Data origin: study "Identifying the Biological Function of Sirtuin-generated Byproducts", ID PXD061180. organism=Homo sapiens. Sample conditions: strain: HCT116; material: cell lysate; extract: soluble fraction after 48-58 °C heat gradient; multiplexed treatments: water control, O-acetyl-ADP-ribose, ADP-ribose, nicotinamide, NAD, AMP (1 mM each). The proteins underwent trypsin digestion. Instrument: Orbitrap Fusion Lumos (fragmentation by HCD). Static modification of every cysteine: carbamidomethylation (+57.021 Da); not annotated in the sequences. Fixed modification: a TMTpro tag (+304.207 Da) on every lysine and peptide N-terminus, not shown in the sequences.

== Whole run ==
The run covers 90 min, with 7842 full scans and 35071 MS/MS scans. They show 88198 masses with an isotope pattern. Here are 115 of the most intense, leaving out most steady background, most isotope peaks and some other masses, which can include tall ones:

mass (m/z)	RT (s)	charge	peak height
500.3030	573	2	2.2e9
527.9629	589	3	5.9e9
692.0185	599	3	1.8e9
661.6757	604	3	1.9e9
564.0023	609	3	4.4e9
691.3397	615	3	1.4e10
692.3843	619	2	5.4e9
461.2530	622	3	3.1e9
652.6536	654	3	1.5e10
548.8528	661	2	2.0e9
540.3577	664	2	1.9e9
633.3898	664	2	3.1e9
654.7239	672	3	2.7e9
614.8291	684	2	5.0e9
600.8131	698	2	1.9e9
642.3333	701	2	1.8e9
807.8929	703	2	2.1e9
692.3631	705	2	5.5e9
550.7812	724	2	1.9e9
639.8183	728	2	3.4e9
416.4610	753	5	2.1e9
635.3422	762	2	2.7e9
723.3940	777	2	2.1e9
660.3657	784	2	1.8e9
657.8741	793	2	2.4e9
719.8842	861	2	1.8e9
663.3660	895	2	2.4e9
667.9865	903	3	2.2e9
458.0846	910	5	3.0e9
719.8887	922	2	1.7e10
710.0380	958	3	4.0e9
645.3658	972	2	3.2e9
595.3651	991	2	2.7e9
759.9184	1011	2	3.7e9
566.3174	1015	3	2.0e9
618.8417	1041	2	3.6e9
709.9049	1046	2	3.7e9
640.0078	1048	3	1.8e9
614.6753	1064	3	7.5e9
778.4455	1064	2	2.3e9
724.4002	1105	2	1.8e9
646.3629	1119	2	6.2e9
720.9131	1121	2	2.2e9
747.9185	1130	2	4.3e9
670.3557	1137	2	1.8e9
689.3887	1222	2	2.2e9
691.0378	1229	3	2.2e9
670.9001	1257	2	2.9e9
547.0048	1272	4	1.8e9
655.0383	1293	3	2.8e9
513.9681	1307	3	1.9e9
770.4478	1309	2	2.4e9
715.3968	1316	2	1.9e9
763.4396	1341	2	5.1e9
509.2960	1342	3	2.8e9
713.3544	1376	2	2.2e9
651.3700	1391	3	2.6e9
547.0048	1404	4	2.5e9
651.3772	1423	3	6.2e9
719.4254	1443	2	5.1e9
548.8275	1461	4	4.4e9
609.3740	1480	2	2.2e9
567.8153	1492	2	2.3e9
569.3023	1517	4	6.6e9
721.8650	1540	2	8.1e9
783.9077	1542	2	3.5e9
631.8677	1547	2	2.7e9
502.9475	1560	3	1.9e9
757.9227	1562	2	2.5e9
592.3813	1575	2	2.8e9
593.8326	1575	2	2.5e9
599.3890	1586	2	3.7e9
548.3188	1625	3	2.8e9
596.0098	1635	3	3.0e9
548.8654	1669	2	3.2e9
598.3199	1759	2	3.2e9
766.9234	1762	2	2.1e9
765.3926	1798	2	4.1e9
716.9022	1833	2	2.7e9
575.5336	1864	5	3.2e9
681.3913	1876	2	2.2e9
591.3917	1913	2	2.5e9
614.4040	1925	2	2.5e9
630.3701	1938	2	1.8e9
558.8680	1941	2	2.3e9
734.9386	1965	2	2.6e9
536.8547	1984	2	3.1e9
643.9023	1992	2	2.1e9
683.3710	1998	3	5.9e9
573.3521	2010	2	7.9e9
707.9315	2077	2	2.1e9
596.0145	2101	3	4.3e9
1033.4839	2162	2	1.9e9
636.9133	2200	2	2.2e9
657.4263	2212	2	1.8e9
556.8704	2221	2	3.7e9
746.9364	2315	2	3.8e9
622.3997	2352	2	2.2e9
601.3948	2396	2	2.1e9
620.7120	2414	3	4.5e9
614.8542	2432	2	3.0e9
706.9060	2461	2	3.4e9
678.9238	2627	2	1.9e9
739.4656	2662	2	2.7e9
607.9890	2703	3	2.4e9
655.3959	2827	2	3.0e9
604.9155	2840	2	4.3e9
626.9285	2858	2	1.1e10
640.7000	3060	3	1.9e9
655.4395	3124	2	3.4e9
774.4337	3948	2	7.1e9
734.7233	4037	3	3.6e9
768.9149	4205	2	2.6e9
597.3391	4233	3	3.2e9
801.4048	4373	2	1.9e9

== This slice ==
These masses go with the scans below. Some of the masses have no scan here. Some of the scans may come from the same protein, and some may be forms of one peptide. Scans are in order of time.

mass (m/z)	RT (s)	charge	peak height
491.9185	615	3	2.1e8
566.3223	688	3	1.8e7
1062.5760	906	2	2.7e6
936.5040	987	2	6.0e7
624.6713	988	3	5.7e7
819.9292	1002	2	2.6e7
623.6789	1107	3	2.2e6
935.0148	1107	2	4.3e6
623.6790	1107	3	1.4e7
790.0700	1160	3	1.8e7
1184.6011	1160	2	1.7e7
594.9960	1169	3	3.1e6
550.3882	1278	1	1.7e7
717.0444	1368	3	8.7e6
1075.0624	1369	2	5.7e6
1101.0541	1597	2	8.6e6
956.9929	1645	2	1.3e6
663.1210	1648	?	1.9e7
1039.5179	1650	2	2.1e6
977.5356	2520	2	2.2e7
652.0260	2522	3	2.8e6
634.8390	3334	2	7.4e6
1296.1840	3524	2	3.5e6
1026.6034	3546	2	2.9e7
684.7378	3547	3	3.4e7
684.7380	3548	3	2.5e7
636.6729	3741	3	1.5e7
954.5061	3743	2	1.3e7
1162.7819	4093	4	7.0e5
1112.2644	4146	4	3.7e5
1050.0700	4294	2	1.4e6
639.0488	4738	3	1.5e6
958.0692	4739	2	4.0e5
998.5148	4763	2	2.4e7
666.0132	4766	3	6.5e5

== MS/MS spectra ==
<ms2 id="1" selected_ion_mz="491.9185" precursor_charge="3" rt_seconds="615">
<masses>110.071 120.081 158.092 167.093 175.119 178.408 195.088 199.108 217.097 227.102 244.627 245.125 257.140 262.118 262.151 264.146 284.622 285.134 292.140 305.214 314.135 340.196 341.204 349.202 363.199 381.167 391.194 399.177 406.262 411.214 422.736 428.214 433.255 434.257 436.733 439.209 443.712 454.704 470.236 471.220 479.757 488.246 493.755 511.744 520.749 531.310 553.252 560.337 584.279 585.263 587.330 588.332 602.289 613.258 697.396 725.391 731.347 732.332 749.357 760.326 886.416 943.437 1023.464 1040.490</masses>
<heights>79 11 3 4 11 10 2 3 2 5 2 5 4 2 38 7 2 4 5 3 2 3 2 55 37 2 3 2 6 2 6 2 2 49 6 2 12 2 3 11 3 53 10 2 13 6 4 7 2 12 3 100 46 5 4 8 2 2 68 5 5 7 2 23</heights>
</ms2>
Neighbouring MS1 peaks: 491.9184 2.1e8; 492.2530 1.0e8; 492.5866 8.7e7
Possible identities: {"EPGHFNPESR": "very high, 99%"}
Source protein: Leucine-rich repeat flightless-interacting protein 1 (LRRFIP1, Q32MZ4)
Assignments: 175.119 (y1), 262.151 (y2), 391.194 (y3), 488.246 (y4), 244.627 (y4(2+)), 602.289 (y5), 749.357 (y6), 886.416 (y7), 443.712 (y7(2+)), 943.437 (y8), 1040.490 (y9), 520.749 (y9(2+)), 434.257 (b1), 531.310 (b2), 588.332 (b3), 725.391 (b4), 363.199 (b4(2+)), 436.733 (b5(2+)), 493.755 (b6(2+)), 158.092 (y1-NH3), 245.125 (y2-NH3), 470.236 (y4-H2O), 471.220 (y4-NH3), 584.279 (y5-H2O), 585.263 (y5-NH3), 731.347 (y6-H2O), 732.332 (y6-NH3), 1023.464 (y9-NH3), 511.744 (y9-H2O(2+)), 406.262 (a1), 560.337 (a3), 697.396 (a4), 167.093 (int(GH-CO)), 195.088 (int(GH)), 199.108 (int(PE-CO)), 227.102 (int(PE)), 257.140 (int(HF-CO)), 262.118 (int(FN)), 285.134 (int(HF)), 292.140 (int(PGH)), 314.135 (int(PES)), 399.177 (int(HFN)), 439.209 (int(PGHF)), 553.252 (int(PGHFN)), 110.071 (immonium H), 120.081 (immonium F), 305.214 (tag ion)

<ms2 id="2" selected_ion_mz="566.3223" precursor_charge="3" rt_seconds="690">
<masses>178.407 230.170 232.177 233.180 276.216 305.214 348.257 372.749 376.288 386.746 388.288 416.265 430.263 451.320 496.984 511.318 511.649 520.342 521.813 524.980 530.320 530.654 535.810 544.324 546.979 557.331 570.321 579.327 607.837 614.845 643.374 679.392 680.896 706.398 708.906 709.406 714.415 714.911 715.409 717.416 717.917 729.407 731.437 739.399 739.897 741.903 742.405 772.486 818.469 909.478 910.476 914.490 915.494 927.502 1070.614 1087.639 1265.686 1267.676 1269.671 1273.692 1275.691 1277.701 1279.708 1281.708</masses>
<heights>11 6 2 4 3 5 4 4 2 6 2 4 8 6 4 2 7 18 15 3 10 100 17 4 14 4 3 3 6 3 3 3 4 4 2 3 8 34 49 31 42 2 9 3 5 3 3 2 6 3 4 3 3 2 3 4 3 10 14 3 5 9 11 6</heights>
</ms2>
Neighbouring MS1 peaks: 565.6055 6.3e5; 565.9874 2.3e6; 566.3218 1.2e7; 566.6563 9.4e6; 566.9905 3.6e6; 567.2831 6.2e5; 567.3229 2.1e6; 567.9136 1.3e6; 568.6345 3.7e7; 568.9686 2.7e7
Possible identities: no peptide assigned

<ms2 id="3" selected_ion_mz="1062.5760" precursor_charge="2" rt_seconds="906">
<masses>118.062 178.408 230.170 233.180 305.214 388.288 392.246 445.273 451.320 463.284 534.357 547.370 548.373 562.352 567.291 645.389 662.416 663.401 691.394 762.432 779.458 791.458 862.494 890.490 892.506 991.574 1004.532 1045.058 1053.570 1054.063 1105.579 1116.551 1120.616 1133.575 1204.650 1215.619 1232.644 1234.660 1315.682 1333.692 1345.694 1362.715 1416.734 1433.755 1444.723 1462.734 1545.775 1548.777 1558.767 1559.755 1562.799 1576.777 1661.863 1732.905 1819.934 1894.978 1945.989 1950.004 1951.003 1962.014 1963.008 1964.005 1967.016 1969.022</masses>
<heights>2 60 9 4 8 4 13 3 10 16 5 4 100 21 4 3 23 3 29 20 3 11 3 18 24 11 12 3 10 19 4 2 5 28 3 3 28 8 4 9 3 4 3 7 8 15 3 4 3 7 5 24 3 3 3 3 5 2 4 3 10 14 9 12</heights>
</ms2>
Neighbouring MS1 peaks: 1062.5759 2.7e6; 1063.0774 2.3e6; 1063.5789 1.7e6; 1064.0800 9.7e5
Possible identities: {"SAVEAQNEVTENPK": "very high, 99%"}
Source protein: Leucine-rich repeat flightless-interacting protein 1 (LRRFIP1, Q32MZ4)
Assignments: 451.320 (y1), 548.373 (y2), 662.416 (y3), 791.458 (y4), 892.506 (y5), 991.574 (y6), 1120.616 (y7), 1234.660 (y8), 1362.715 (y9), 1433.755 (y10), 1562.799 (y11), 1661.863 (y12), 1732.905 (y13), 392.246 (b1), 463.284 (b2), 562.352 (b3), 691.394 (b4), 762.432 (b5), 890.490 (b6), 1004.532 (b7), 1133.575 (b8), 1232.644 (b9), 1333.692 (b10), 1462.734 (b11), 1576.777 (b12), 645.389 (y3-NH3), 1345.694 (y9-NH3), 1416.734 (y10-NH3), 1545.775 (y11-NH3), 445.273 (b2-H2O), 1116.551 (b8-NH3), 1215.619 (b9-NH3), 1315.682 (b10-H2O), 1444.723 (b11-H2O), 1558.767 (b12-H2O), 1559.755 (b12-NH3), 534.357 (a3), 663.401 (a4), 862.494 (a6), 1105.579 (a8), 1204.650 (a9), 1548.777 (a12), 1053.570 (precursor-H2O(2+)), 1054.063 (precursor-NH3(2+)), 305.214 (tag ion)

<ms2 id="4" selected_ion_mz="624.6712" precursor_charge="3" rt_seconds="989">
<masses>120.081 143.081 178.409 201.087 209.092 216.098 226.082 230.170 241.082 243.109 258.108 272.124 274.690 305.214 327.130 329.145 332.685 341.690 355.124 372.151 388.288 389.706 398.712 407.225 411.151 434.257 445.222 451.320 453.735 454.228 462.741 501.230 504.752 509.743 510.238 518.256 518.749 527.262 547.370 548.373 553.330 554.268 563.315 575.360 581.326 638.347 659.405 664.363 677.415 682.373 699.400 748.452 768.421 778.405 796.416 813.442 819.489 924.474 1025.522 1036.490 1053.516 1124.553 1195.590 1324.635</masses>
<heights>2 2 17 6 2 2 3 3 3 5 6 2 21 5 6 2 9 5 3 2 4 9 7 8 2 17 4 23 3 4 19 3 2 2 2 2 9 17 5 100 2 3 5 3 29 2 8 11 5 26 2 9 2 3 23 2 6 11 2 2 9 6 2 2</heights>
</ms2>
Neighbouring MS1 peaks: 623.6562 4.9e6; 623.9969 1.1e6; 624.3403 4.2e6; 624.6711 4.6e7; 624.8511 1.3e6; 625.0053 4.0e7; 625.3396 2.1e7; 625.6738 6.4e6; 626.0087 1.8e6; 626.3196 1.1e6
Possible identities: {"EFTNQEAAEPK": "very high, 99%"}
Source protein: Leucine-rich repeat flightless-interacting protein 1 (LRRFIP1, Q32MZ4)
Assignments: 451.320 (y1), 548.373 (y2), 274.690 (y2(2+)), 677.415 (y3), 748.452 (y4), 819.489 (y5), 434.257 (b1), 581.326 (b2), 682.373 (b3), 796.416 (b4), 924.474 (b5), 1053.516 (b6), 1124.553 (b7), 1195.590 (b8), 1324.635 (b9), 659.405 (y3-H2O), 563.315 (b2-H2O), 664.363 (b3-H2O), 778.405 (b4-H2O), 1036.490 (b6-NH3), 553.330 (a2), 768.421 (a4), 1025.522 (a6), 143.081 (int(AA)), 201.087 (int(EA)), 216.098 (int(TN)), 243.109 (int(NQ)), 258.108 (int(QE)), 272.124 (int(EAA)), 329.145 (int(QEA)), 372.151 (int(NQE)), 120.081 (immonium F), 305.214 (tag ion)

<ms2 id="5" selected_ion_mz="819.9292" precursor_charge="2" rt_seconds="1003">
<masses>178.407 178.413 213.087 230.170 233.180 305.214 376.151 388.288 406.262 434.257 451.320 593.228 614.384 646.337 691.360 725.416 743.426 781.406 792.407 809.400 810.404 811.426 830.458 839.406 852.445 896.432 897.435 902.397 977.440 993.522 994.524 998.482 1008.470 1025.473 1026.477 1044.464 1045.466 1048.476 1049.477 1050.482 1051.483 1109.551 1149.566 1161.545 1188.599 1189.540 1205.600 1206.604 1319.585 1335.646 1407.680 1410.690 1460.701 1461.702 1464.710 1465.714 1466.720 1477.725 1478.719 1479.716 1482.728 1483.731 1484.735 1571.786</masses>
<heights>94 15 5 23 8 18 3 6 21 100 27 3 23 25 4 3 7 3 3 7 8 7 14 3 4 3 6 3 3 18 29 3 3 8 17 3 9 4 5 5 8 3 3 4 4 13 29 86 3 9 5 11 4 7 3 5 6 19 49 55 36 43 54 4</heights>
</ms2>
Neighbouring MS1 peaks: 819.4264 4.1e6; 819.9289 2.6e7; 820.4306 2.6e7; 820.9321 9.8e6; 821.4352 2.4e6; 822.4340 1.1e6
Possible identities: {"EPDYSEYK": "very high, 99%"}
Source protein: SURP and G-patch domain-containing protein 1 (SUGP1, Q8IWZ8)
Assignments: 451.320 (y1), 614.384 (y2), 743.426 (y3), 830.458 (y4), 993.522 (y5), 1205.600 (y7), 434.257 (b1), 646.337 (b3), 809.400 (b4), 896.432 (b5), 1025.473 (b6), 725.416 (y3-H2O), 406.262 (a1), 781.406 (a4), 376.151 (int(PDY)), 305.214 (tag ion)

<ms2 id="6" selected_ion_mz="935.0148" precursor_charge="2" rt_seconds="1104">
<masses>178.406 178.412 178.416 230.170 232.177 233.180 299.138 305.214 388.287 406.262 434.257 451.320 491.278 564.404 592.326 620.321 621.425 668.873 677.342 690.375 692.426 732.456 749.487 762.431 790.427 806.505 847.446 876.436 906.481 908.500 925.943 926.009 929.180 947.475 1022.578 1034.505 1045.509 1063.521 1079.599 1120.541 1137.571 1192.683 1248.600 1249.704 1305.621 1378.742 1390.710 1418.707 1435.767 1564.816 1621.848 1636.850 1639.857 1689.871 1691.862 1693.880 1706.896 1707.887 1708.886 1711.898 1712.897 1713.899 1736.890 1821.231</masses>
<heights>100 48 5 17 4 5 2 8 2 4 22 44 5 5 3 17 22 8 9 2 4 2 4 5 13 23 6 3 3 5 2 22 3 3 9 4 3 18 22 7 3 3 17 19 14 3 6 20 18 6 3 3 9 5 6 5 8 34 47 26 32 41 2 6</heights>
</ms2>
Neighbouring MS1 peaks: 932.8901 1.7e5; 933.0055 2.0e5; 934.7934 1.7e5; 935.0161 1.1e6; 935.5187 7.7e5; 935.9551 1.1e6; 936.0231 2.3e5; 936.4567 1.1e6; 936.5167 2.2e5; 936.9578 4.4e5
Possible identities: {"EGEGLGSEGQGIK": "very high, 99%"}
Source protein: SURP and G-patch domain-containing protein 1 (SUGP1, Q8IWZ8)
Assignments: 451.320 (y1), 564.404 (y2), 621.425 (y3), 749.487 (y4), 806.505 (y5), 1022.578 (y7), 1079.599 (y8), 1192.683 (y9), 1249.704 (y10), 1378.742 (y11), 1435.767 (y12), 434.257 (b1), 491.278 (b2), 620.321 (b3), 677.342 (b4), 790.427 (b5), 847.446 (b6), 1063.521 (b8), 1120.541 (b9), 1248.600 (b10), 1305.621 (b11), 1418.707 (b12), 732.456 (y4-NH3), 1045.509 (b8-H2O), 406.262 (a1), 592.326 (a3), 762.431 (a5), 1390.710 (a12), 926.009 (precursor-H2O(2+)), 305.214 (tag ion)

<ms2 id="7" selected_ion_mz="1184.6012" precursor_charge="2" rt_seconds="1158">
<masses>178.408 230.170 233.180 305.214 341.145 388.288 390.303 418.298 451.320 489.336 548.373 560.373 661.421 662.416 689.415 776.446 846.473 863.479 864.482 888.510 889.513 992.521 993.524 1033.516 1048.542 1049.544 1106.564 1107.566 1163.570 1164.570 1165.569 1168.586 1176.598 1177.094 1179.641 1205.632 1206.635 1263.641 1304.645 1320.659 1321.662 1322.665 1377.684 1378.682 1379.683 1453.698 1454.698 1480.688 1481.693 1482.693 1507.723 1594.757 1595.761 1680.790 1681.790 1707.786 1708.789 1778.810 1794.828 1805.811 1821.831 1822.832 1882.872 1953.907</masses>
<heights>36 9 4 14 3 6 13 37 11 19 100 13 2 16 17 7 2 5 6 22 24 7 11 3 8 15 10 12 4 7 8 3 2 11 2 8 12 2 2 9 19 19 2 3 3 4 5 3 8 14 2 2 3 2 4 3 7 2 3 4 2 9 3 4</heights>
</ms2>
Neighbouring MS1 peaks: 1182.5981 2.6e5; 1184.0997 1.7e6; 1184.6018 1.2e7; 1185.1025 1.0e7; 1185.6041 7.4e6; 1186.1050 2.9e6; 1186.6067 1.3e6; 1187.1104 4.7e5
Possible identities: {"IAAESSENVDCPENPK": "very high, 99%"}
Source protein: Leucine-rich repeat flightless-interacting protein 1 (LRRFIP1, Q32MZ4)
Assignments: 451.320 (y1), 548.373 (y2), 662.416 (y3), 888.510 (y5), 1048.542 (y6), 1163.570 (y7), 418.298 (b1), 489.336 (b2), 560.373 (b3), 689.415 (b4), 776.446 (b5), 863.479 (b6), 992.521 (b7), 1106.564 (b8), 1205.632 (b9), 1320.659 (b10), 1480.688 (b11), 390.303 (a1), 661.421 (a4), 341.145 (int(PEN)), 305.214 (tag ion), 889.513 (y5+i), 1107.566 (b8+i), 1206.635 (b9+i)

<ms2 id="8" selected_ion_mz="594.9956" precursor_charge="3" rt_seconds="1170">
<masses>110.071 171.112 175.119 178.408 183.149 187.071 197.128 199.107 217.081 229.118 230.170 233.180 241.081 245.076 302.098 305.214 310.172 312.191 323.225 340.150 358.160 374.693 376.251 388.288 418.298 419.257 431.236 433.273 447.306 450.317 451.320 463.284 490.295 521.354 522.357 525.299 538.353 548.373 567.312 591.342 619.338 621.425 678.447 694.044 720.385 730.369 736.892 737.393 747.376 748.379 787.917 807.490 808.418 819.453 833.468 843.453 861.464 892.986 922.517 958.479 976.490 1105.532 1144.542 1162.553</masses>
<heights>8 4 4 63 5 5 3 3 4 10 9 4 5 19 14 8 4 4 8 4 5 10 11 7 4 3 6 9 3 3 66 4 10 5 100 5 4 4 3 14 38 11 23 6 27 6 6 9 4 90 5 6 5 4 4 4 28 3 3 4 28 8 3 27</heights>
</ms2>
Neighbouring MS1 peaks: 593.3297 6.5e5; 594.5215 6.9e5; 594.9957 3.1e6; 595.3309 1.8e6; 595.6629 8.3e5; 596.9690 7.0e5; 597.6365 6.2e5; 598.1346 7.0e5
Possible identities: {"AGGEELDEGVAK": "very high, 99%"}
Source protein: Leucine-rich repeat flightless-interacting protein 1 (LRRFIP1, Q32MZ4)
Assignments: 451.320 (y1), 522.357 (y2), 621.425 (y3), 678.447 (y4), 807.490 (y5), 922.517 (y6), 376.251 (b1), 433.273 (b2), 490.295 (b3), 619.338 (b4), 748.379 (b5), 861.464 (b6), 976.490 (b7), 1105.532 (b8), 1162.553 (b9), 730.369 (b5-H2O), 843.453 (b6-H2O), 958.479 (b7-H2O), 1144.542 (b9-H2O), 591.342 (a4), 720.385 (a5), 833.468 (a6), 171.112 (int(VA)), 187.071 (int(GE)), 217.081 (int(DE-CO)), 229.118 (int(LD)), 245.076 (int(DE)), 302.098 (int(DEG)), 340.150 (int(ELD-H2O)), 358.160 (int(ELD)), 305.214 (tag ion)

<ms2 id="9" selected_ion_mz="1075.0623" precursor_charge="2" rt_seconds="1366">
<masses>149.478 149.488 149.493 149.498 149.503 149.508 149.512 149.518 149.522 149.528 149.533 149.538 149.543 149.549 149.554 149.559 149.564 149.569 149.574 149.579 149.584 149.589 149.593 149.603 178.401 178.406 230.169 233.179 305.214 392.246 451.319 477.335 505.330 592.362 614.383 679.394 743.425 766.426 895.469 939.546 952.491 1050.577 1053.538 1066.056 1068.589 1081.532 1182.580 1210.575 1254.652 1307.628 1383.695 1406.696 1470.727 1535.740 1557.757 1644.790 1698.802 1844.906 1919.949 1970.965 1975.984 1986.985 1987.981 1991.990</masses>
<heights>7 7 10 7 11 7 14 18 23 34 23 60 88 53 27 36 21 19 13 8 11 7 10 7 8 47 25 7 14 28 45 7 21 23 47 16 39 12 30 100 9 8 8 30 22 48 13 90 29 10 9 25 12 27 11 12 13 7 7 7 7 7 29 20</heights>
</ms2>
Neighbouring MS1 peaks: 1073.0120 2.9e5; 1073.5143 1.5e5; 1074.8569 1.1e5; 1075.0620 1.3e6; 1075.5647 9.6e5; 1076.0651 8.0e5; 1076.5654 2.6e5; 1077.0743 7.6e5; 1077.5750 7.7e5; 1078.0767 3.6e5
Possible identities: {"SLSSSEGEEPVEYK": "very high, 99%"}
Source protein: Integrin alpha-5 (ITGA5, P08648)
Assignments: 451.319 (y1), 614.383 (y2), 743.425 (y3), 939.546 (y5), 1068.589 (y6), 1254.652 (y8), 1383.695 (y9), 1470.727 (y10), 1557.757 (y11), 1644.790 (y12), 392.246 (b1), 505.330 (b2), 592.362 (b3), 679.394 (b4), 766.426 (b5), 895.469 (b6), 952.491 (b7), 1081.532 (b8), 1210.575 (b9), 1307.628 (b10), 1406.696 (b11), 1535.740 (b12), 1698.802 (b13), 1050.577 (y6-H2O), 477.335 (a2), 1053.538 (a8), 1182.580 (a9), 1066.056 (precursor-H2O(2+)), 305.214 (tag ion)

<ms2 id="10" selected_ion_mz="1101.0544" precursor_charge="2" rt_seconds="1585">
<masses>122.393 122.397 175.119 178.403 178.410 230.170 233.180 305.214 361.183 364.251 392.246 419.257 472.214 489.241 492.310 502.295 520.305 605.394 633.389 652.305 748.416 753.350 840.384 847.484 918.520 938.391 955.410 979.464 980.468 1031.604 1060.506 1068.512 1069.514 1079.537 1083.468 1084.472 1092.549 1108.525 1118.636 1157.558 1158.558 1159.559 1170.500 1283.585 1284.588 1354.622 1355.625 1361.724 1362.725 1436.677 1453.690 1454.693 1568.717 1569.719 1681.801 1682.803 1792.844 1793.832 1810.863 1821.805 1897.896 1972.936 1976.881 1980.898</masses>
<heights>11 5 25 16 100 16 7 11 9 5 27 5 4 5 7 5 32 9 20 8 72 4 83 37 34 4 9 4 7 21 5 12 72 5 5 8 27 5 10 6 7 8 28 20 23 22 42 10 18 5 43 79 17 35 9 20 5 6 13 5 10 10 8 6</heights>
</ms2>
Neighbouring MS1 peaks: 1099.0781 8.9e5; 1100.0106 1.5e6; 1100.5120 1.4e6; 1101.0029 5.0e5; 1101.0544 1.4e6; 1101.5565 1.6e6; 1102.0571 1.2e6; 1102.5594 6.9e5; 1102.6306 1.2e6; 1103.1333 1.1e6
Possible identities: {"SQIDVALSQDSTYQGER": "very high, 99%"}
Source protein: Regulator of nonsense transcripts 1 (UPF1, Q92900)
Assignments: 175.119 (y1), 361.183 (y3), 489.241 (y4), 652.305 (y5), 753.350 (y6), 840.384 (y7), 955.410 (y8), 1083.468 (y9), 1170.500 (y10), 1283.585 (y11), 1354.622 (y12), 1453.690 (y13), 1568.717 (y14), 1681.801 (y15), 392.246 (b1), 520.305 (b2), 633.389 (b3), 748.416 (b4), 847.484 (b5), 918.520 (b6), 1031.604 (b7), 1118.636 (b8), 1361.724 (b10), 472.214 (y4-NH3), 938.391 (y8-NH3), 1792.844 (y16-NH3), 502.295 (b2-H2O), 364.251 (a1), 492.310 (a2), 605.394 (a3), 1092.549 (precursor-NH3(2+)), 305.214 (tag ion), 1284.588 (y11+i), 1793.832 (y16-NH3+i)

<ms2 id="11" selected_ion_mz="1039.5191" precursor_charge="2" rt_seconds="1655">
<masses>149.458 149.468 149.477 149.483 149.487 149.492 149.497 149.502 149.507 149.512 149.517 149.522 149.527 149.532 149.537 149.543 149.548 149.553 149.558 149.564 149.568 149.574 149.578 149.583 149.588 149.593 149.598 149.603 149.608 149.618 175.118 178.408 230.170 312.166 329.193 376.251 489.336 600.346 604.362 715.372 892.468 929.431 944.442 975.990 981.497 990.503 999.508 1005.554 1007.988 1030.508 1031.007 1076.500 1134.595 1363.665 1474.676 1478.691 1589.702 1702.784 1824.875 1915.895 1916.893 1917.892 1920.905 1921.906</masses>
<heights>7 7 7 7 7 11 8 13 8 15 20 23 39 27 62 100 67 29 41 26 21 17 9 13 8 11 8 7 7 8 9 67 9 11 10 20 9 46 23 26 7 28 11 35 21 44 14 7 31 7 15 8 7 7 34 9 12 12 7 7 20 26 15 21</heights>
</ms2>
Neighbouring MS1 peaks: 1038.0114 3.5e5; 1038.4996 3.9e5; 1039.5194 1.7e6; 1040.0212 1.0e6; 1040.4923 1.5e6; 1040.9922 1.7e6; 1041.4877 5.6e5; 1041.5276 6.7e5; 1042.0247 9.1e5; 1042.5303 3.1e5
Possible identities: {"ALDSNSLENDDLSAPGR": "very high, 99%"}
Source protein: Leucine-rich repeat flightless-interacting protein 1 (LRRFIP1, Q32MZ4)
Assignments: 175.118 (y1), 329.193 (y3), 600.346 (y6), 715.372 (y7), 944.442 (y9), 1474.676 (y14), 1589.702 (y15), 1702.784 (y16), 376.251 (b1), 489.336 (b2), 604.362 (b3), 892.468 (b6), 1005.554 (b7), 1134.595 (b8), 1363.665 (b10), 1478.691 (b11), 312.166 (y3-NH3), 1030.508 (precursor-H2O(2+)), 1031.007 (precursor-NH3(2+))

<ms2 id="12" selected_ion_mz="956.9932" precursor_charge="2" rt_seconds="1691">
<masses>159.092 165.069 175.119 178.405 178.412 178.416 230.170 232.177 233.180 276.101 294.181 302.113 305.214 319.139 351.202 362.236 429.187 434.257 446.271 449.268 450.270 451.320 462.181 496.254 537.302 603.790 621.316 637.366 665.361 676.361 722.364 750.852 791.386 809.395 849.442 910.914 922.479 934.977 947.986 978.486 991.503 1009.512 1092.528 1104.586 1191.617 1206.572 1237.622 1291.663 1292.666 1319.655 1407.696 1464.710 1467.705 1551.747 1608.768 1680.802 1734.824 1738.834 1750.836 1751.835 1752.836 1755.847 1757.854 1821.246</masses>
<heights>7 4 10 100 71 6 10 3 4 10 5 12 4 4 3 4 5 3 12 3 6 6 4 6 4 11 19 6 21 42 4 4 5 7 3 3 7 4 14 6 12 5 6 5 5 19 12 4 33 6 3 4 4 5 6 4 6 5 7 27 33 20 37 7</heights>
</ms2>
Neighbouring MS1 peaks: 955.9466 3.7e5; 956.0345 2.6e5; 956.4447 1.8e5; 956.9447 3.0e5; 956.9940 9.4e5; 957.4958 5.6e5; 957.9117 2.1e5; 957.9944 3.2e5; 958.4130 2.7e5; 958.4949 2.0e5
Possible identities: {"GSGDTSISIDTEASIR": "very high, 99%"}
Source protein: Leucine-rich repeat flightless-interacting protein 1 (LRRFIP1, Q32MZ4)
Assignments: 175.119 (y1), 446.271 (y4), 676.361 (y6), 791.386 (y7), 991.503 (y9), 496.254 (y9(2+)), 1104.586 (y10), 1191.617 (y11), 1292.666 (y12), 1407.696 (y13), 1464.710 (y14), 1551.747 (y15), 362.236 (b1), 449.268 (b2), 621.316 (b4), 722.364 (b5), 809.395 (b6), 922.479 (b7), 1009.512 (b8), 1237.622 (b10), 1467.705 (b12), 947.986 (precursor-H2O(2+)), 305.214 (tag ion)

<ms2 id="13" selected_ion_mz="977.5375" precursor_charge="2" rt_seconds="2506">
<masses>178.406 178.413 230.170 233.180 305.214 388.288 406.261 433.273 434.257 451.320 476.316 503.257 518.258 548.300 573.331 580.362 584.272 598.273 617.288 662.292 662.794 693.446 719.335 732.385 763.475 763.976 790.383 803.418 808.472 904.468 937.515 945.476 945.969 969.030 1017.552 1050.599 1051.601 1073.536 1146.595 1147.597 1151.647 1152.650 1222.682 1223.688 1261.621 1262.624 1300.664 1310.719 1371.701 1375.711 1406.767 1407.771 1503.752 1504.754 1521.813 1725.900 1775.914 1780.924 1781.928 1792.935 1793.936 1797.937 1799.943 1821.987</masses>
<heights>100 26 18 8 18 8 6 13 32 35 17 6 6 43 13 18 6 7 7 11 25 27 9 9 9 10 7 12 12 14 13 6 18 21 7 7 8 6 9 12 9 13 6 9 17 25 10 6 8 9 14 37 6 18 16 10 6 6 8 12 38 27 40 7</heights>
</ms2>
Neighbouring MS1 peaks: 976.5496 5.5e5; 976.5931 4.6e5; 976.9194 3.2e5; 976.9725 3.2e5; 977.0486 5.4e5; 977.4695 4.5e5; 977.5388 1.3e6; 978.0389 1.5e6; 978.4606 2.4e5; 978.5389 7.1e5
Possible identities: {"ENPSATLEDLEK": "very high, 99%"}
Source protein: Regulator of nonsense transcripts 1 (UPF1, Q92900)
Assignments: 451.320 (y1), 580.362 (y2), 693.446 (y3), 808.472 (y4), 937.515 (y5), 1050.599 (y6), 1151.647 (y7), 1222.682 (y8), 1406.767 (y10), 434.257 (b1), 548.300 (b2), 732.385 (b4), 803.418 (b5), 904.468 (b6), 1017.552 (b7), 1146.595 (b8), 1261.621 (b9), 1503.752 (b11), 406.261 (a1), 305.214 (tag ion), 1051.601 (y6+i), 1147.597 (b8+i), 1152.650 (y7+i), 1223.688 (y8+i), 1262.624 (b9+i)

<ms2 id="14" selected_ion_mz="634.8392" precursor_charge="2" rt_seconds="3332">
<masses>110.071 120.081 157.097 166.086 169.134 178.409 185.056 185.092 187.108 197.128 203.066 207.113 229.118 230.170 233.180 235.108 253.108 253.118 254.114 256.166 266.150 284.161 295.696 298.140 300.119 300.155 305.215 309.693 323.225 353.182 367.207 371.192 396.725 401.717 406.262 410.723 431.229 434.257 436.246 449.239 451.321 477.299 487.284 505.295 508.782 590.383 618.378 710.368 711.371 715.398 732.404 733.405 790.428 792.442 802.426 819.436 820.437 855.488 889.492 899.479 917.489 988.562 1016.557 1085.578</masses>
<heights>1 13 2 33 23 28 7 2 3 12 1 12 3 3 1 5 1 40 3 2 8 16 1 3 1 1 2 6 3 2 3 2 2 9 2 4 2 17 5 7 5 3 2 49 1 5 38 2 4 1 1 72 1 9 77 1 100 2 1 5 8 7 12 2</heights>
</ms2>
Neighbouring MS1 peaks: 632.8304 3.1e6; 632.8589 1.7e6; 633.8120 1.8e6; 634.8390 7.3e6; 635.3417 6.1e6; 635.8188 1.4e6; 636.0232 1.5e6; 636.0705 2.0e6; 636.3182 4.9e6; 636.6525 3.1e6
Possible identities: {"EAIDSPVSF": "very high, 99%"}
Source protein: Regulator of nonsense transcripts 1 (UPF1, Q92900)
Assignments: 166.086 (y1), 253.118 (y2), 449.239 (y4), 434.257 (b1), 505.295 (b2), 618.378 (b3), 733.405 (b4), 820.437 (b5), 917.489 (b6), 1016.557 (b7), 235.108 (y2-H2O), 431.229 (y4-H2O), 487.284 (b2-H2O), 715.398 (b4-H2O), 802.426 (b5-H2O), 899.479 (b6-H2O), 1085.578 (b8-H2O), 406.262 (a1), 477.299 (a2), 590.383 (a3), 792.442 (a5), 889.492 (a6), 988.562 (a7), 157.097 (int(SP-CO)), 169.134 (int(PV-CO)), 185.056 (int(DS-H2O)), 185.092 (int(SP)), 187.108 (int(VS)), 197.128 (int(PV)), 203.066 (int(DS)), 229.118 (int(ID)), 266.150 (int(SPV-H2O)), 284.161 (int(SPV)), 300.119 (int(DSP)), 300.155 (int(AID)), 371.192 (int(SPVS)), 120.081 (immonium F), 305.215 (tag ion)

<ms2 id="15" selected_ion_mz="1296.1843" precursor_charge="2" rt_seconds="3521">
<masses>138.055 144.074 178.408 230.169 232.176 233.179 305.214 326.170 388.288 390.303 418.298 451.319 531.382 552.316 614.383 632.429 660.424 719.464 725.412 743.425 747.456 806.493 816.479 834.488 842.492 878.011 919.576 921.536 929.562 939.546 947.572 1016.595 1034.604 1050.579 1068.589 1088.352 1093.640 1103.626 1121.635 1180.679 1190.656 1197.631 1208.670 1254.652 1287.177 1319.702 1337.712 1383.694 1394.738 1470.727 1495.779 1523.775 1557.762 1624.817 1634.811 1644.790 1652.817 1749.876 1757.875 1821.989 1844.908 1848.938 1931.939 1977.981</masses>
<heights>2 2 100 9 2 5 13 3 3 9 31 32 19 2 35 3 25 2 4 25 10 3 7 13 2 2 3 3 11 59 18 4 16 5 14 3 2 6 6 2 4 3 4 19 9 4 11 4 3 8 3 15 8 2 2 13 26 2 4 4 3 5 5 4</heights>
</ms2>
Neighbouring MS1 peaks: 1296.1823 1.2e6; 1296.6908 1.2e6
Relative to scan 9, this peptide measures about 442.24 Da heavier. The peaks in common include that scan's y3, y5, y6, y8, y9, y10, y11 and y12. Shifted by that mass: scan 9's b1 to 834.488 (b5 here), b2 to 947.572 (b6 here), b3 to 1034.604 (b7 here), b4 to 1121.635 (b8 here), b5 to 1208.670 (b9 here).
Possible identities: {"LLESSLSSSEGEEPVEYK": "very high, 99%"}
Source protein: Integrin alpha-5 (ITGA5, P08648)
Assignments: 451.319 (y1), 614.383 (y2), 743.425 (y3), 842.492 (y4), 939.546 (y5), 1068.589 (y6), 1197.631 (y7), 1254.652 (y8), 1383.694 (y9), 1470.727 (y10), 1557.762 (y11), 1644.790 (y12), 1757.875 (y13), 1844.908 (y14), 1931.939 (y15), 418.298 (b1), 531.382 (b2), 660.424 (b3), 747.456 (b4), 834.488 (b5), 947.572 (b6), 1034.604 (b7), 1121.635 (b8), 1208.670 (b9), 1337.712 (b10), 1394.738 (b11), 1523.775 (b12), 1652.817 (b13), 1749.876 (b14), 1848.938 (b15), 1977.981 (b16), 725.412 (y3-H2O), 921.536 (y5-H2O), 1050.579 (y6-H2O), 816.479 (b5-H2O), 929.562 (b6-H2O), 1016.595 (b7-H2O), 1103.626 (b8-H2O), 1190.656 (b9-H2O), 1319.702 (b10-H2O), 1634.811 (b13-H2O), 390.303 (a1), 632.429 (a3), 719.464 (a4), 806.493 (a5), 919.576 (a6), 1093.640 (a8), 1180.679 (a9), 1495.779 (a12), 1624.817 (a13), 1287.177 (precursor-H2O(2+)), 326.170 (int(EPV)), 305.214 (tag ion)

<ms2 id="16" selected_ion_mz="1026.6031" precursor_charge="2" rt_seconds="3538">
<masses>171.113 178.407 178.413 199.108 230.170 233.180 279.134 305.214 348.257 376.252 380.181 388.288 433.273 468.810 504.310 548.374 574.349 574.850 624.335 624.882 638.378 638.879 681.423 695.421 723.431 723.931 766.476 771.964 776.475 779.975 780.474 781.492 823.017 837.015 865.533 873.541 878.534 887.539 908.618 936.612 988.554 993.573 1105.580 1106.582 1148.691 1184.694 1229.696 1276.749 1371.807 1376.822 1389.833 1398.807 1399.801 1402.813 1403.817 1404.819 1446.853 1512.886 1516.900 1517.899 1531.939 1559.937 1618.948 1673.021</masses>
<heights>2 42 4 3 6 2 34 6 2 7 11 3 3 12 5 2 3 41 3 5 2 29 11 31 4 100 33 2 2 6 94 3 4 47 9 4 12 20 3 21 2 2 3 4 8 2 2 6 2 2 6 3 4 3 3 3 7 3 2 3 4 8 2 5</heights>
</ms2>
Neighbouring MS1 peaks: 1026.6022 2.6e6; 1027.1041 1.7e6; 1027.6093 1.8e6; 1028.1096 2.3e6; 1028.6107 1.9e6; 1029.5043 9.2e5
Possible identities: {"AGAKPDQIGIITPY": "very high, 99%"}
Source protein: Regulator of nonsense transcripts 1 (UPF1, Q92900)
Assignments: 279.134 (y2), 380.181 (y3), 376.252 (b1), 433.273 (b2), 504.310 (b3), 936.612 (b4), 1148.691 (b6), 1276.749 (b7), 638.879 (b7(2+)), 1389.833 (b8), 695.421 (b8(2+)), 1446.853 (b9), 723.931 (b9(2+)), 1559.937 (b10), 780.474 (b10(2+)), 1673.021 (b11), 837.015 (b11(2+)), 887.539 (b12(2+)), 771.964 (b10-NH3(2+)), 878.534 (b12-H2O(2+)), 348.257 (a1), 908.618 (a4), 1531.939 (a10), 171.113 (int(IG)), 199.108 (int(TP)), 624.335 (int(PDQIGI)), 305.214 (tag ion)

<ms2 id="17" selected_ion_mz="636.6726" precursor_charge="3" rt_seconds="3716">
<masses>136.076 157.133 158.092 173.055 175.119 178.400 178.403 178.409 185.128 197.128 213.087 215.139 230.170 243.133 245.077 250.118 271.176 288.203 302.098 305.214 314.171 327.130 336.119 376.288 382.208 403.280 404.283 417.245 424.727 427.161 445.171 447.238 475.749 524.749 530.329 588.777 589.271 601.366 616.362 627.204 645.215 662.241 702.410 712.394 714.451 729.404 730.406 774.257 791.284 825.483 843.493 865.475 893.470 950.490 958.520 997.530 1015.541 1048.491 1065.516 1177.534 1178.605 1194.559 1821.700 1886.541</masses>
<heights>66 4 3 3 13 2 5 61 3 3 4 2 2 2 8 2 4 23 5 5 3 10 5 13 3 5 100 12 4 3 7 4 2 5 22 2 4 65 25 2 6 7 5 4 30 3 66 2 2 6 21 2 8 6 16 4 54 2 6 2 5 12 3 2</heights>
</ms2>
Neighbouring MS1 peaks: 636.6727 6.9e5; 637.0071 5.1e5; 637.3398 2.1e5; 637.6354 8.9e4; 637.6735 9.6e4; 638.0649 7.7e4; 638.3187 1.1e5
Possible identities: {"VPDNYGDEIAIELR": "very high, 99%"}
Source protein: Regulator of nonsense transcripts 1 (UPF1, Q92900)
Assignments: 175.119 (y1), 288.203 (y2), 417.245 (y3), 530.329 (y4), 601.366 (y5), 714.451 (y6), 843.493 (y7), 958.520 (y8), 1015.541 (y9), 1178.605 (y10), 404.283 (b1), 616.362 (b3), 730.406 (b4), 893.470 (b5), 950.490 (b6), 1065.516 (b7), 1194.559 (b8), 158.092 (y1-NH3), 271.176 (y2-NH3), 825.483 (y7-H2O), 997.530 (y9-H2O), 712.394 (b4-H2O), 1048.491 (b7-NH3), 1177.534 (b8-NH3), 376.288 (a1), 702.410 (a4), 865.475 (a5), 157.133 (int(IA-CO)), 173.055 (int(GD)), 185.128 (int(IA)), 213.087 (int(PD)), 215.139 (int(EI-CO)), 243.133 (int(EI)), 245.077 (int(DE)), 302.098 (int(GDE)), 314.171 (int(EIA)), 327.130 (int(PDN)), 336.119 (int(YGD)), 662.241 (int(PDNYGD)), 136.076 (immonium Y), 305.214 (tag ion)

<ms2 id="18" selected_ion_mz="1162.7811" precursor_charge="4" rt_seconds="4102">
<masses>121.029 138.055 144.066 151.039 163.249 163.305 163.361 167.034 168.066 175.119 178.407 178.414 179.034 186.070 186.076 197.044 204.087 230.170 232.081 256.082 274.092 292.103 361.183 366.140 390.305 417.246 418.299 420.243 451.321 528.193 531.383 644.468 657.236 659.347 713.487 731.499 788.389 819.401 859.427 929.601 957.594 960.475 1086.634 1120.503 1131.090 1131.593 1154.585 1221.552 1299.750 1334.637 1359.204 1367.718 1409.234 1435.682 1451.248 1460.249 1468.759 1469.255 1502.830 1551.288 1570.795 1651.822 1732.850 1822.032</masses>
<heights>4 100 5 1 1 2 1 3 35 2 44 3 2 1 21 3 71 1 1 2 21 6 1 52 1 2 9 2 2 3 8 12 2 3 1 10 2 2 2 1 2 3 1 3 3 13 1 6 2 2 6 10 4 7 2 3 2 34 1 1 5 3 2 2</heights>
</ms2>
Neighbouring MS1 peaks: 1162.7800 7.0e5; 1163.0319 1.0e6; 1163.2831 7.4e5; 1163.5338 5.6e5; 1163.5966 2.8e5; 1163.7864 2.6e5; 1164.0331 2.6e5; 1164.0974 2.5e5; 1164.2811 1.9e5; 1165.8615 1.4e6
Possible identities: {"IIISPEEN(HexNAc4Hex5NeuAc1)VTLTCTAENQLER": "high, 90%"}
Source protein: CD166 antigen (ALCAM, Q13740)
Assignments: 175.119 (y1), 417.246 (y3), 659.347 (y5), 788.389 (y6), 859.427 (y7), 960.475 (y8), 1120.503 (y9), 1221.552 (y10), 1334.637 (y11), 1435.682 (y12), 418.299 (b1), 531.383 (b2), 644.468 (b3), 731.499 (b4), 957.594 (b6), 1086.634 (b7), 1299.750 (b9), 713.487 (b4-H2O), 390.305 (a1), 929.601 (a6), 138.055 (oxonium HexNAc fragment), 144.066 (oxonium HexNAc fragment), 168.066 (oxonium HexNAc-2H2O), 186.076 (oxonium HexNAc-H2O), 204.087 (oxonium HexNAc), 274.092 (oxonium NeuAc-H2O), 292.103 (oxonium NeuAc), 366.140 (oxonium HexHexNAc), 528.193 (oxonium Hex2HexNAc), 657.236 (oxonium HexHexNAcNeuAc), 1367.718 (Y0(2+)), 1469.255 (Y1(2+)), 1570.795 (Y2(2+)), 1651.822 (Y3(2+)), 1732.850 (Y4(2+))

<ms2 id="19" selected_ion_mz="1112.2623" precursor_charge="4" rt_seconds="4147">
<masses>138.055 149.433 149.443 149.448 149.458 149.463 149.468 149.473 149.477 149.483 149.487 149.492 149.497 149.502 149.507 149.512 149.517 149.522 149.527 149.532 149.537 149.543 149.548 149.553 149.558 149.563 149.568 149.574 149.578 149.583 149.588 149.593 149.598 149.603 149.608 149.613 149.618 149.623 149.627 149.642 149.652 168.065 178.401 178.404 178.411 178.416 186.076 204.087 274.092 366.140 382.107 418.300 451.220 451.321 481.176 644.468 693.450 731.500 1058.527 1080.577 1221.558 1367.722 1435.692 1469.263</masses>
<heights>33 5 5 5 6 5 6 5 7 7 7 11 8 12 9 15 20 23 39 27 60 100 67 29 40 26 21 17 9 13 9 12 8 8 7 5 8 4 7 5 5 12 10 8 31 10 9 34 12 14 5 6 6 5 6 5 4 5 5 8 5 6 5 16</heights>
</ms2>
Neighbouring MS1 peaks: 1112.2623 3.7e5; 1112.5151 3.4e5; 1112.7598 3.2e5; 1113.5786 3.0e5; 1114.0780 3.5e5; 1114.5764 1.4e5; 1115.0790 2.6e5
Possible identities: {"IIISPEEN(HexNAc3Hex5NeuAc1)VTLTCTAENQLER picked at isotope +1": "high, 90%"}
Source protein: CD166 antigen (ALCAM, Q13740)
Assignments: 1221.558 (y10), 1435.692 (y12), 418.300 (b1), 644.468 (b3), 731.500 (b4), 138.055 (oxonium HexNAc fragment), 168.065 (oxonium HexNAc-2H2O), 186.076 (oxonium HexNAc-H2O), 204.087 (oxonium HexNAc), 274.092 (oxonium NeuAc-H2O), 366.140 (oxonium HexHexNAc), 1367.722 (Y0(2+)), 1469.263 (Y1(2+))

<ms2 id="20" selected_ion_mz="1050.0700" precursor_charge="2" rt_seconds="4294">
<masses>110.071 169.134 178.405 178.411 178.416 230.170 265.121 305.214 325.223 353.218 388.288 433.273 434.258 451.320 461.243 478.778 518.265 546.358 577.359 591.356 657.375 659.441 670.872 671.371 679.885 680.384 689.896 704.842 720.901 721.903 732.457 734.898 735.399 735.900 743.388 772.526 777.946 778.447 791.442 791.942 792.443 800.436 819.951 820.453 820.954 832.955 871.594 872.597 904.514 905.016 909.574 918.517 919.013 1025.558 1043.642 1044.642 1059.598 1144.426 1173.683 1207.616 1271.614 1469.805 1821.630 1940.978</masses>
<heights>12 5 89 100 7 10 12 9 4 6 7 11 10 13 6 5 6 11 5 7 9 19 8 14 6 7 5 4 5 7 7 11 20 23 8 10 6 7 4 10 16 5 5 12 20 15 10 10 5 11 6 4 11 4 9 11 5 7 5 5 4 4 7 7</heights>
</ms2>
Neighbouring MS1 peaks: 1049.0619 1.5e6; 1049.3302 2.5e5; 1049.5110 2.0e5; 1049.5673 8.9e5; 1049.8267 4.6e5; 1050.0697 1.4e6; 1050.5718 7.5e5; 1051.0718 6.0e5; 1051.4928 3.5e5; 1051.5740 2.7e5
Possible identities: {"QLILVGDHCQLGPVVM(ox)": "very high, 98%"}
Source protein: Regulator of nonsense transcripts 1 (UPF1, Q92900)
Assignments: 265.121 (y2), 461.243 (y4), 518.265 (y5), 433.273 (b1), 546.358 (b2), 659.441 (b3), 772.526 (b4), 871.594 (b5), 1043.642 (b7), 670.872 (b9(2+)), 734.898 (b10(2+)), 791.442 (b11(2+)), 819.951 (b12(2+)), 110.071 (immonium H), 305.214 (tag ion), 872.597 (b5+i), 1044.642 (b7+i)

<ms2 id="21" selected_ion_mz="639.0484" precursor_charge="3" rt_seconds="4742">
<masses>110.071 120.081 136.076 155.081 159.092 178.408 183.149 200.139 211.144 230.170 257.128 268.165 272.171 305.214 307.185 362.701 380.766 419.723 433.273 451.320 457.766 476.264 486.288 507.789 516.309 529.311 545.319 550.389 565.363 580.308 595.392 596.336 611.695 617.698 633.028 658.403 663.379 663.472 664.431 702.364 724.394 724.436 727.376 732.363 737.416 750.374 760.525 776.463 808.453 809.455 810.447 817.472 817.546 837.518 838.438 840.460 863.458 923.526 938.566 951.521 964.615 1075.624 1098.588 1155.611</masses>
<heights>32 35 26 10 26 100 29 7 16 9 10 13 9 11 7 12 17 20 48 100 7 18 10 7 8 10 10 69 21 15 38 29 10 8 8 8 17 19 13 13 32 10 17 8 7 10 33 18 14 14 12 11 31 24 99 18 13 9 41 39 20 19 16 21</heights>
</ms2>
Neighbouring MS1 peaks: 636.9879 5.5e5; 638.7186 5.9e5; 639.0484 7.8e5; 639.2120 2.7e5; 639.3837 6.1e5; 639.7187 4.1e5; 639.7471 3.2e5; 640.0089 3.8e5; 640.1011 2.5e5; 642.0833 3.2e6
Possible identities: {"QYQNIFGPLVK": "very high, 99%"}
Source protein: Regulator of nonsense transcripts 1 (UPF1, Q92900)
Assignments: 451.320 (y1), 550.389 (y2), 663.472 (y3), 760.525 (y4), 380.766 (y4(2+)), 817.546 (y5), 964.615 (y6), 433.273 (b1), 596.336 (b2), 724.394 (b3), 838.438 (b4), 951.521 (b5), 1098.588 (b6), 1155.611 (b7), 810.447 (a4), 923.526 (a5), 155.081 (int(GP)), 183.149 (int(PL-CO)), 211.144 (int(PL)), 268.165 (int(GPL)), 120.081 (immonium F), 136.076 (immonium Y), 305.214 (tag ion)

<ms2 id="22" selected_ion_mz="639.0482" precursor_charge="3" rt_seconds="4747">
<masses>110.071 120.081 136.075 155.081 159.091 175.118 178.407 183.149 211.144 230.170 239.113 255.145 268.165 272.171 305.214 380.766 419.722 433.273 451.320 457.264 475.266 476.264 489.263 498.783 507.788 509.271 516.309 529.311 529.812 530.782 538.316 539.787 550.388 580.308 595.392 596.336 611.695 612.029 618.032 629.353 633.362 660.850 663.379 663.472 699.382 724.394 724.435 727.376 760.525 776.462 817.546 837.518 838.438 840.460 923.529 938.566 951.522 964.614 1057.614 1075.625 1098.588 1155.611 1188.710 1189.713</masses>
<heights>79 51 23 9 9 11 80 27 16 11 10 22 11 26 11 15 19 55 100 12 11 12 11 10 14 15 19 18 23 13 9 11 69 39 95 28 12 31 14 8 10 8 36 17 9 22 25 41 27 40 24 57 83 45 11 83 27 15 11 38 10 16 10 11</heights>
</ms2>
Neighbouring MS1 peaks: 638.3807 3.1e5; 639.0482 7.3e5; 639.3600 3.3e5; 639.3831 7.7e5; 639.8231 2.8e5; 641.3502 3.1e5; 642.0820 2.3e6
Same precursor as scan 21 and at about the same time. Recurring here: scan 21's b7, y1, y2, y3, y4, y4(2+), y5 and y6.
Possible identities: {"QYQNIFGPLVK": "very high, 99%"}
Source protein: Regulator of nonsense transcripts 1 (UPF1, Q92900)
Assignments: 451.320 (y1), 550.388 (y2), 663.472 (y3), 760.525 (y4), 380.766 (y4(2+)), 817.546 (y5), 964.614 (y6), 433.273 (b1), 596.336 (b2), 724.394 (b3), 838.438 (b4), 951.522 (b5), 1098.588 (b6), 1155.611 (b7), 923.529 (a5), 268.165 (int(GPL)), 120.081 (immonium F), 136.075 (immonium Y), 305.214 (tag ion)

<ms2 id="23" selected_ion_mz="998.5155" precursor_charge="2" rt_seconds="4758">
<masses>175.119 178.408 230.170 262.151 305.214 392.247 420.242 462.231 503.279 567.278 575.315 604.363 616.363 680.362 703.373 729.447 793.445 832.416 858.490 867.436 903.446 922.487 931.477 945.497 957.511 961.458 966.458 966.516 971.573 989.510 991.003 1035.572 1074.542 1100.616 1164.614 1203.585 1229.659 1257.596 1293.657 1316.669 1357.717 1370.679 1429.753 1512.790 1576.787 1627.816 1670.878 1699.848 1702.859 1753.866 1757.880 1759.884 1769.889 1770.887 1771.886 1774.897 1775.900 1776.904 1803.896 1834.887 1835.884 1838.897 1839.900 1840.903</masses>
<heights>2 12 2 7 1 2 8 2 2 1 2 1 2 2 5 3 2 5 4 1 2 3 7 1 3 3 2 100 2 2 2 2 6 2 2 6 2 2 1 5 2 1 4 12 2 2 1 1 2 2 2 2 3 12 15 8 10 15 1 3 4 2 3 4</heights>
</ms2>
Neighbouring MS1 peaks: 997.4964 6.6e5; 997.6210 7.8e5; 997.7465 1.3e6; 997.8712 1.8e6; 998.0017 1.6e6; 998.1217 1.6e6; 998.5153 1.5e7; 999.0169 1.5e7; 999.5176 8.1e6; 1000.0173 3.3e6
Possible identities: {"DM(ox)LLELEEQLAESR": "very high, 99%"}
Source protein: Leucine-rich repeat flightless-interacting protein 1 (LRRFIP1, Q32MZ4)
Assignments: 175.119 (y1), 262.151 (y2), 462.231 (y4), 575.315 (y5), 703.373 (y6), 832.416 (y7), 961.458 (y8), 1074.542 (y9), 1203.585 (y10), 1316.669 (y11), 1429.753 (y12), 1576.787 (y13), 420.242 (b1), 567.278 (b2), 680.362 (b3), 793.445 (b4), 922.487 (b5), 1035.572 (b6), 1164.614 (b7), 1293.657 (b8), 1512.790 (y13-CH4SO), 503.279 (b2-CH4SO), 616.363 (b3-CH4SO), 729.447 (b4-CH4SO), 858.490 (b5-CH4SO), 971.573 (b6-CH4SO), 1100.616 (b7-CH4SO), 1229.659 (b8-CH4SO), 1357.717 (b9-CH4SO), 1670.878 (b12-CH4SO), 1803.896 (b13-H2O), 392.247 (a1), 966.516 (precursor-CH4SO(2+)), 989.510 (precursor-H2O(2+)), 305.214 (tag ion)

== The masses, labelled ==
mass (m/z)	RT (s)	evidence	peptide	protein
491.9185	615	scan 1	EPGHFNPESR	LRRFIP1
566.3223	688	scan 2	unlabelled	-
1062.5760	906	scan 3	SAVEAQNEVTENPK	LRRFIP1
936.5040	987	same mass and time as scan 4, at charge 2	EFTNQEAAEPK	LRRFIP1
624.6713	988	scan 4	EFTNQEAAEPK	LRRFIP1
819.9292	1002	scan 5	EPDYSEYK	SUGP1
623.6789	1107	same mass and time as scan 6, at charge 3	EGEGLGSEGQGIK	SUGP1
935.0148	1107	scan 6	EGEGLGSEGQGIK	SUGP1
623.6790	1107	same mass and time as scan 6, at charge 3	EGEGLGSEGQGIK	SUGP1
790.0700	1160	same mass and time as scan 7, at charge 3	IAAESSENVDCPENPK	LRRFIP1
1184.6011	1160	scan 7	IAAESSENVDCPENPK	LRRFIP1
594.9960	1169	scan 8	AGGEELDEGVAK	LRRFIP1
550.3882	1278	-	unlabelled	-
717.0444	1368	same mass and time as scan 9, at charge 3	SLSSSEGEEPVEYK	ITGA5
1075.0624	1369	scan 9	SLSSSEGEEPVEYK	ITGA5
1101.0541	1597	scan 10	SQIDVALSQDSTYQGER	UPF1
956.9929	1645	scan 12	GSGDTSISIDTEASIR	LRRFIP1
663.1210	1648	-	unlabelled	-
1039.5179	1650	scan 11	ALDSNSLENDDLSAPGR	LRRFIP1
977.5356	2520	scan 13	ENPSATLEDLEK	UPF1
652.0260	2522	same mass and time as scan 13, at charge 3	ENPSATLEDLEK	UPF1
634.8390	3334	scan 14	EAIDSPVSF	UPF1
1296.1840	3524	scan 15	LLESSLSSSEGEEPVEYK	ITGA5
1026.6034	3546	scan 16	AGAKPDQIGIITPY	UPF1
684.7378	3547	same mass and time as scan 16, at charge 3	AGAKPDQIGIITPY	UPF1
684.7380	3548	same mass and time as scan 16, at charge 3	AGAKPDQIGIITPY	UPF1
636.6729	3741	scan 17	VPDNYGDEIAIELR	UPF1
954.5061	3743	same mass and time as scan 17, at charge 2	VPDNYGDEIAIELR	UPF1
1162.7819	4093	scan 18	IIISPEEN(HexNAc4Hex5NeuAc1)VTLTCTAENQLER	ALCAM
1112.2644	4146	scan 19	IIISPEEN(HexNAc3Hex5NeuAc1)VTLTCTAENQLER picked at isotope +1	ALCAM
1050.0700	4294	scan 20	QLILVGDHCQLGPVVM(ox)	UPF1
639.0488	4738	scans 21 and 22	QYQNIFGPLVK	UPF1
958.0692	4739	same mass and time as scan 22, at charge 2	QYQNIFGPLVK	UPF1
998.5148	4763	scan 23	DM(ox)LLELEEQLAESR	LRRFIP1
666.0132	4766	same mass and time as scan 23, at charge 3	DM(ox)LLELEEQLAESR	LRRFIP1

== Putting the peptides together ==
- Scans 1, 3, 4, 7, 8, 11, 12 and 23: 8 peptides of Leucine-rich repeat flightless-interacting protein 1 (LRRFIP1, Q32MZ4). These scans cover residues 119-134, 197-210, 475-485, 618-631, 634-649, 691-702 and 763-789 of its 808 residues.
- Scans 5 and 6: 2 peptides of SURP and G-patch domain-containing protein 1 (SUGP1, Q8IWZ8). These scans cover residues 549-556 and 577-589 of its 645 residues.
- Scans 9 and 15: 2 peptides of Integrin alpha-5 (ITGA5, P08648). These scans cover residues 120-137 of its 1049 residues.
- Scans 10, 13, 14, 16, 17, 20, 21 and 22: 7 peptides of Regulator of nonsense transcripts 1 (UPF1, Q92900). These scans cover residues 271-282, 301-311, 394-407, 561-569, 667-682, 794-807 and 1100-1116 of its 1129 residues.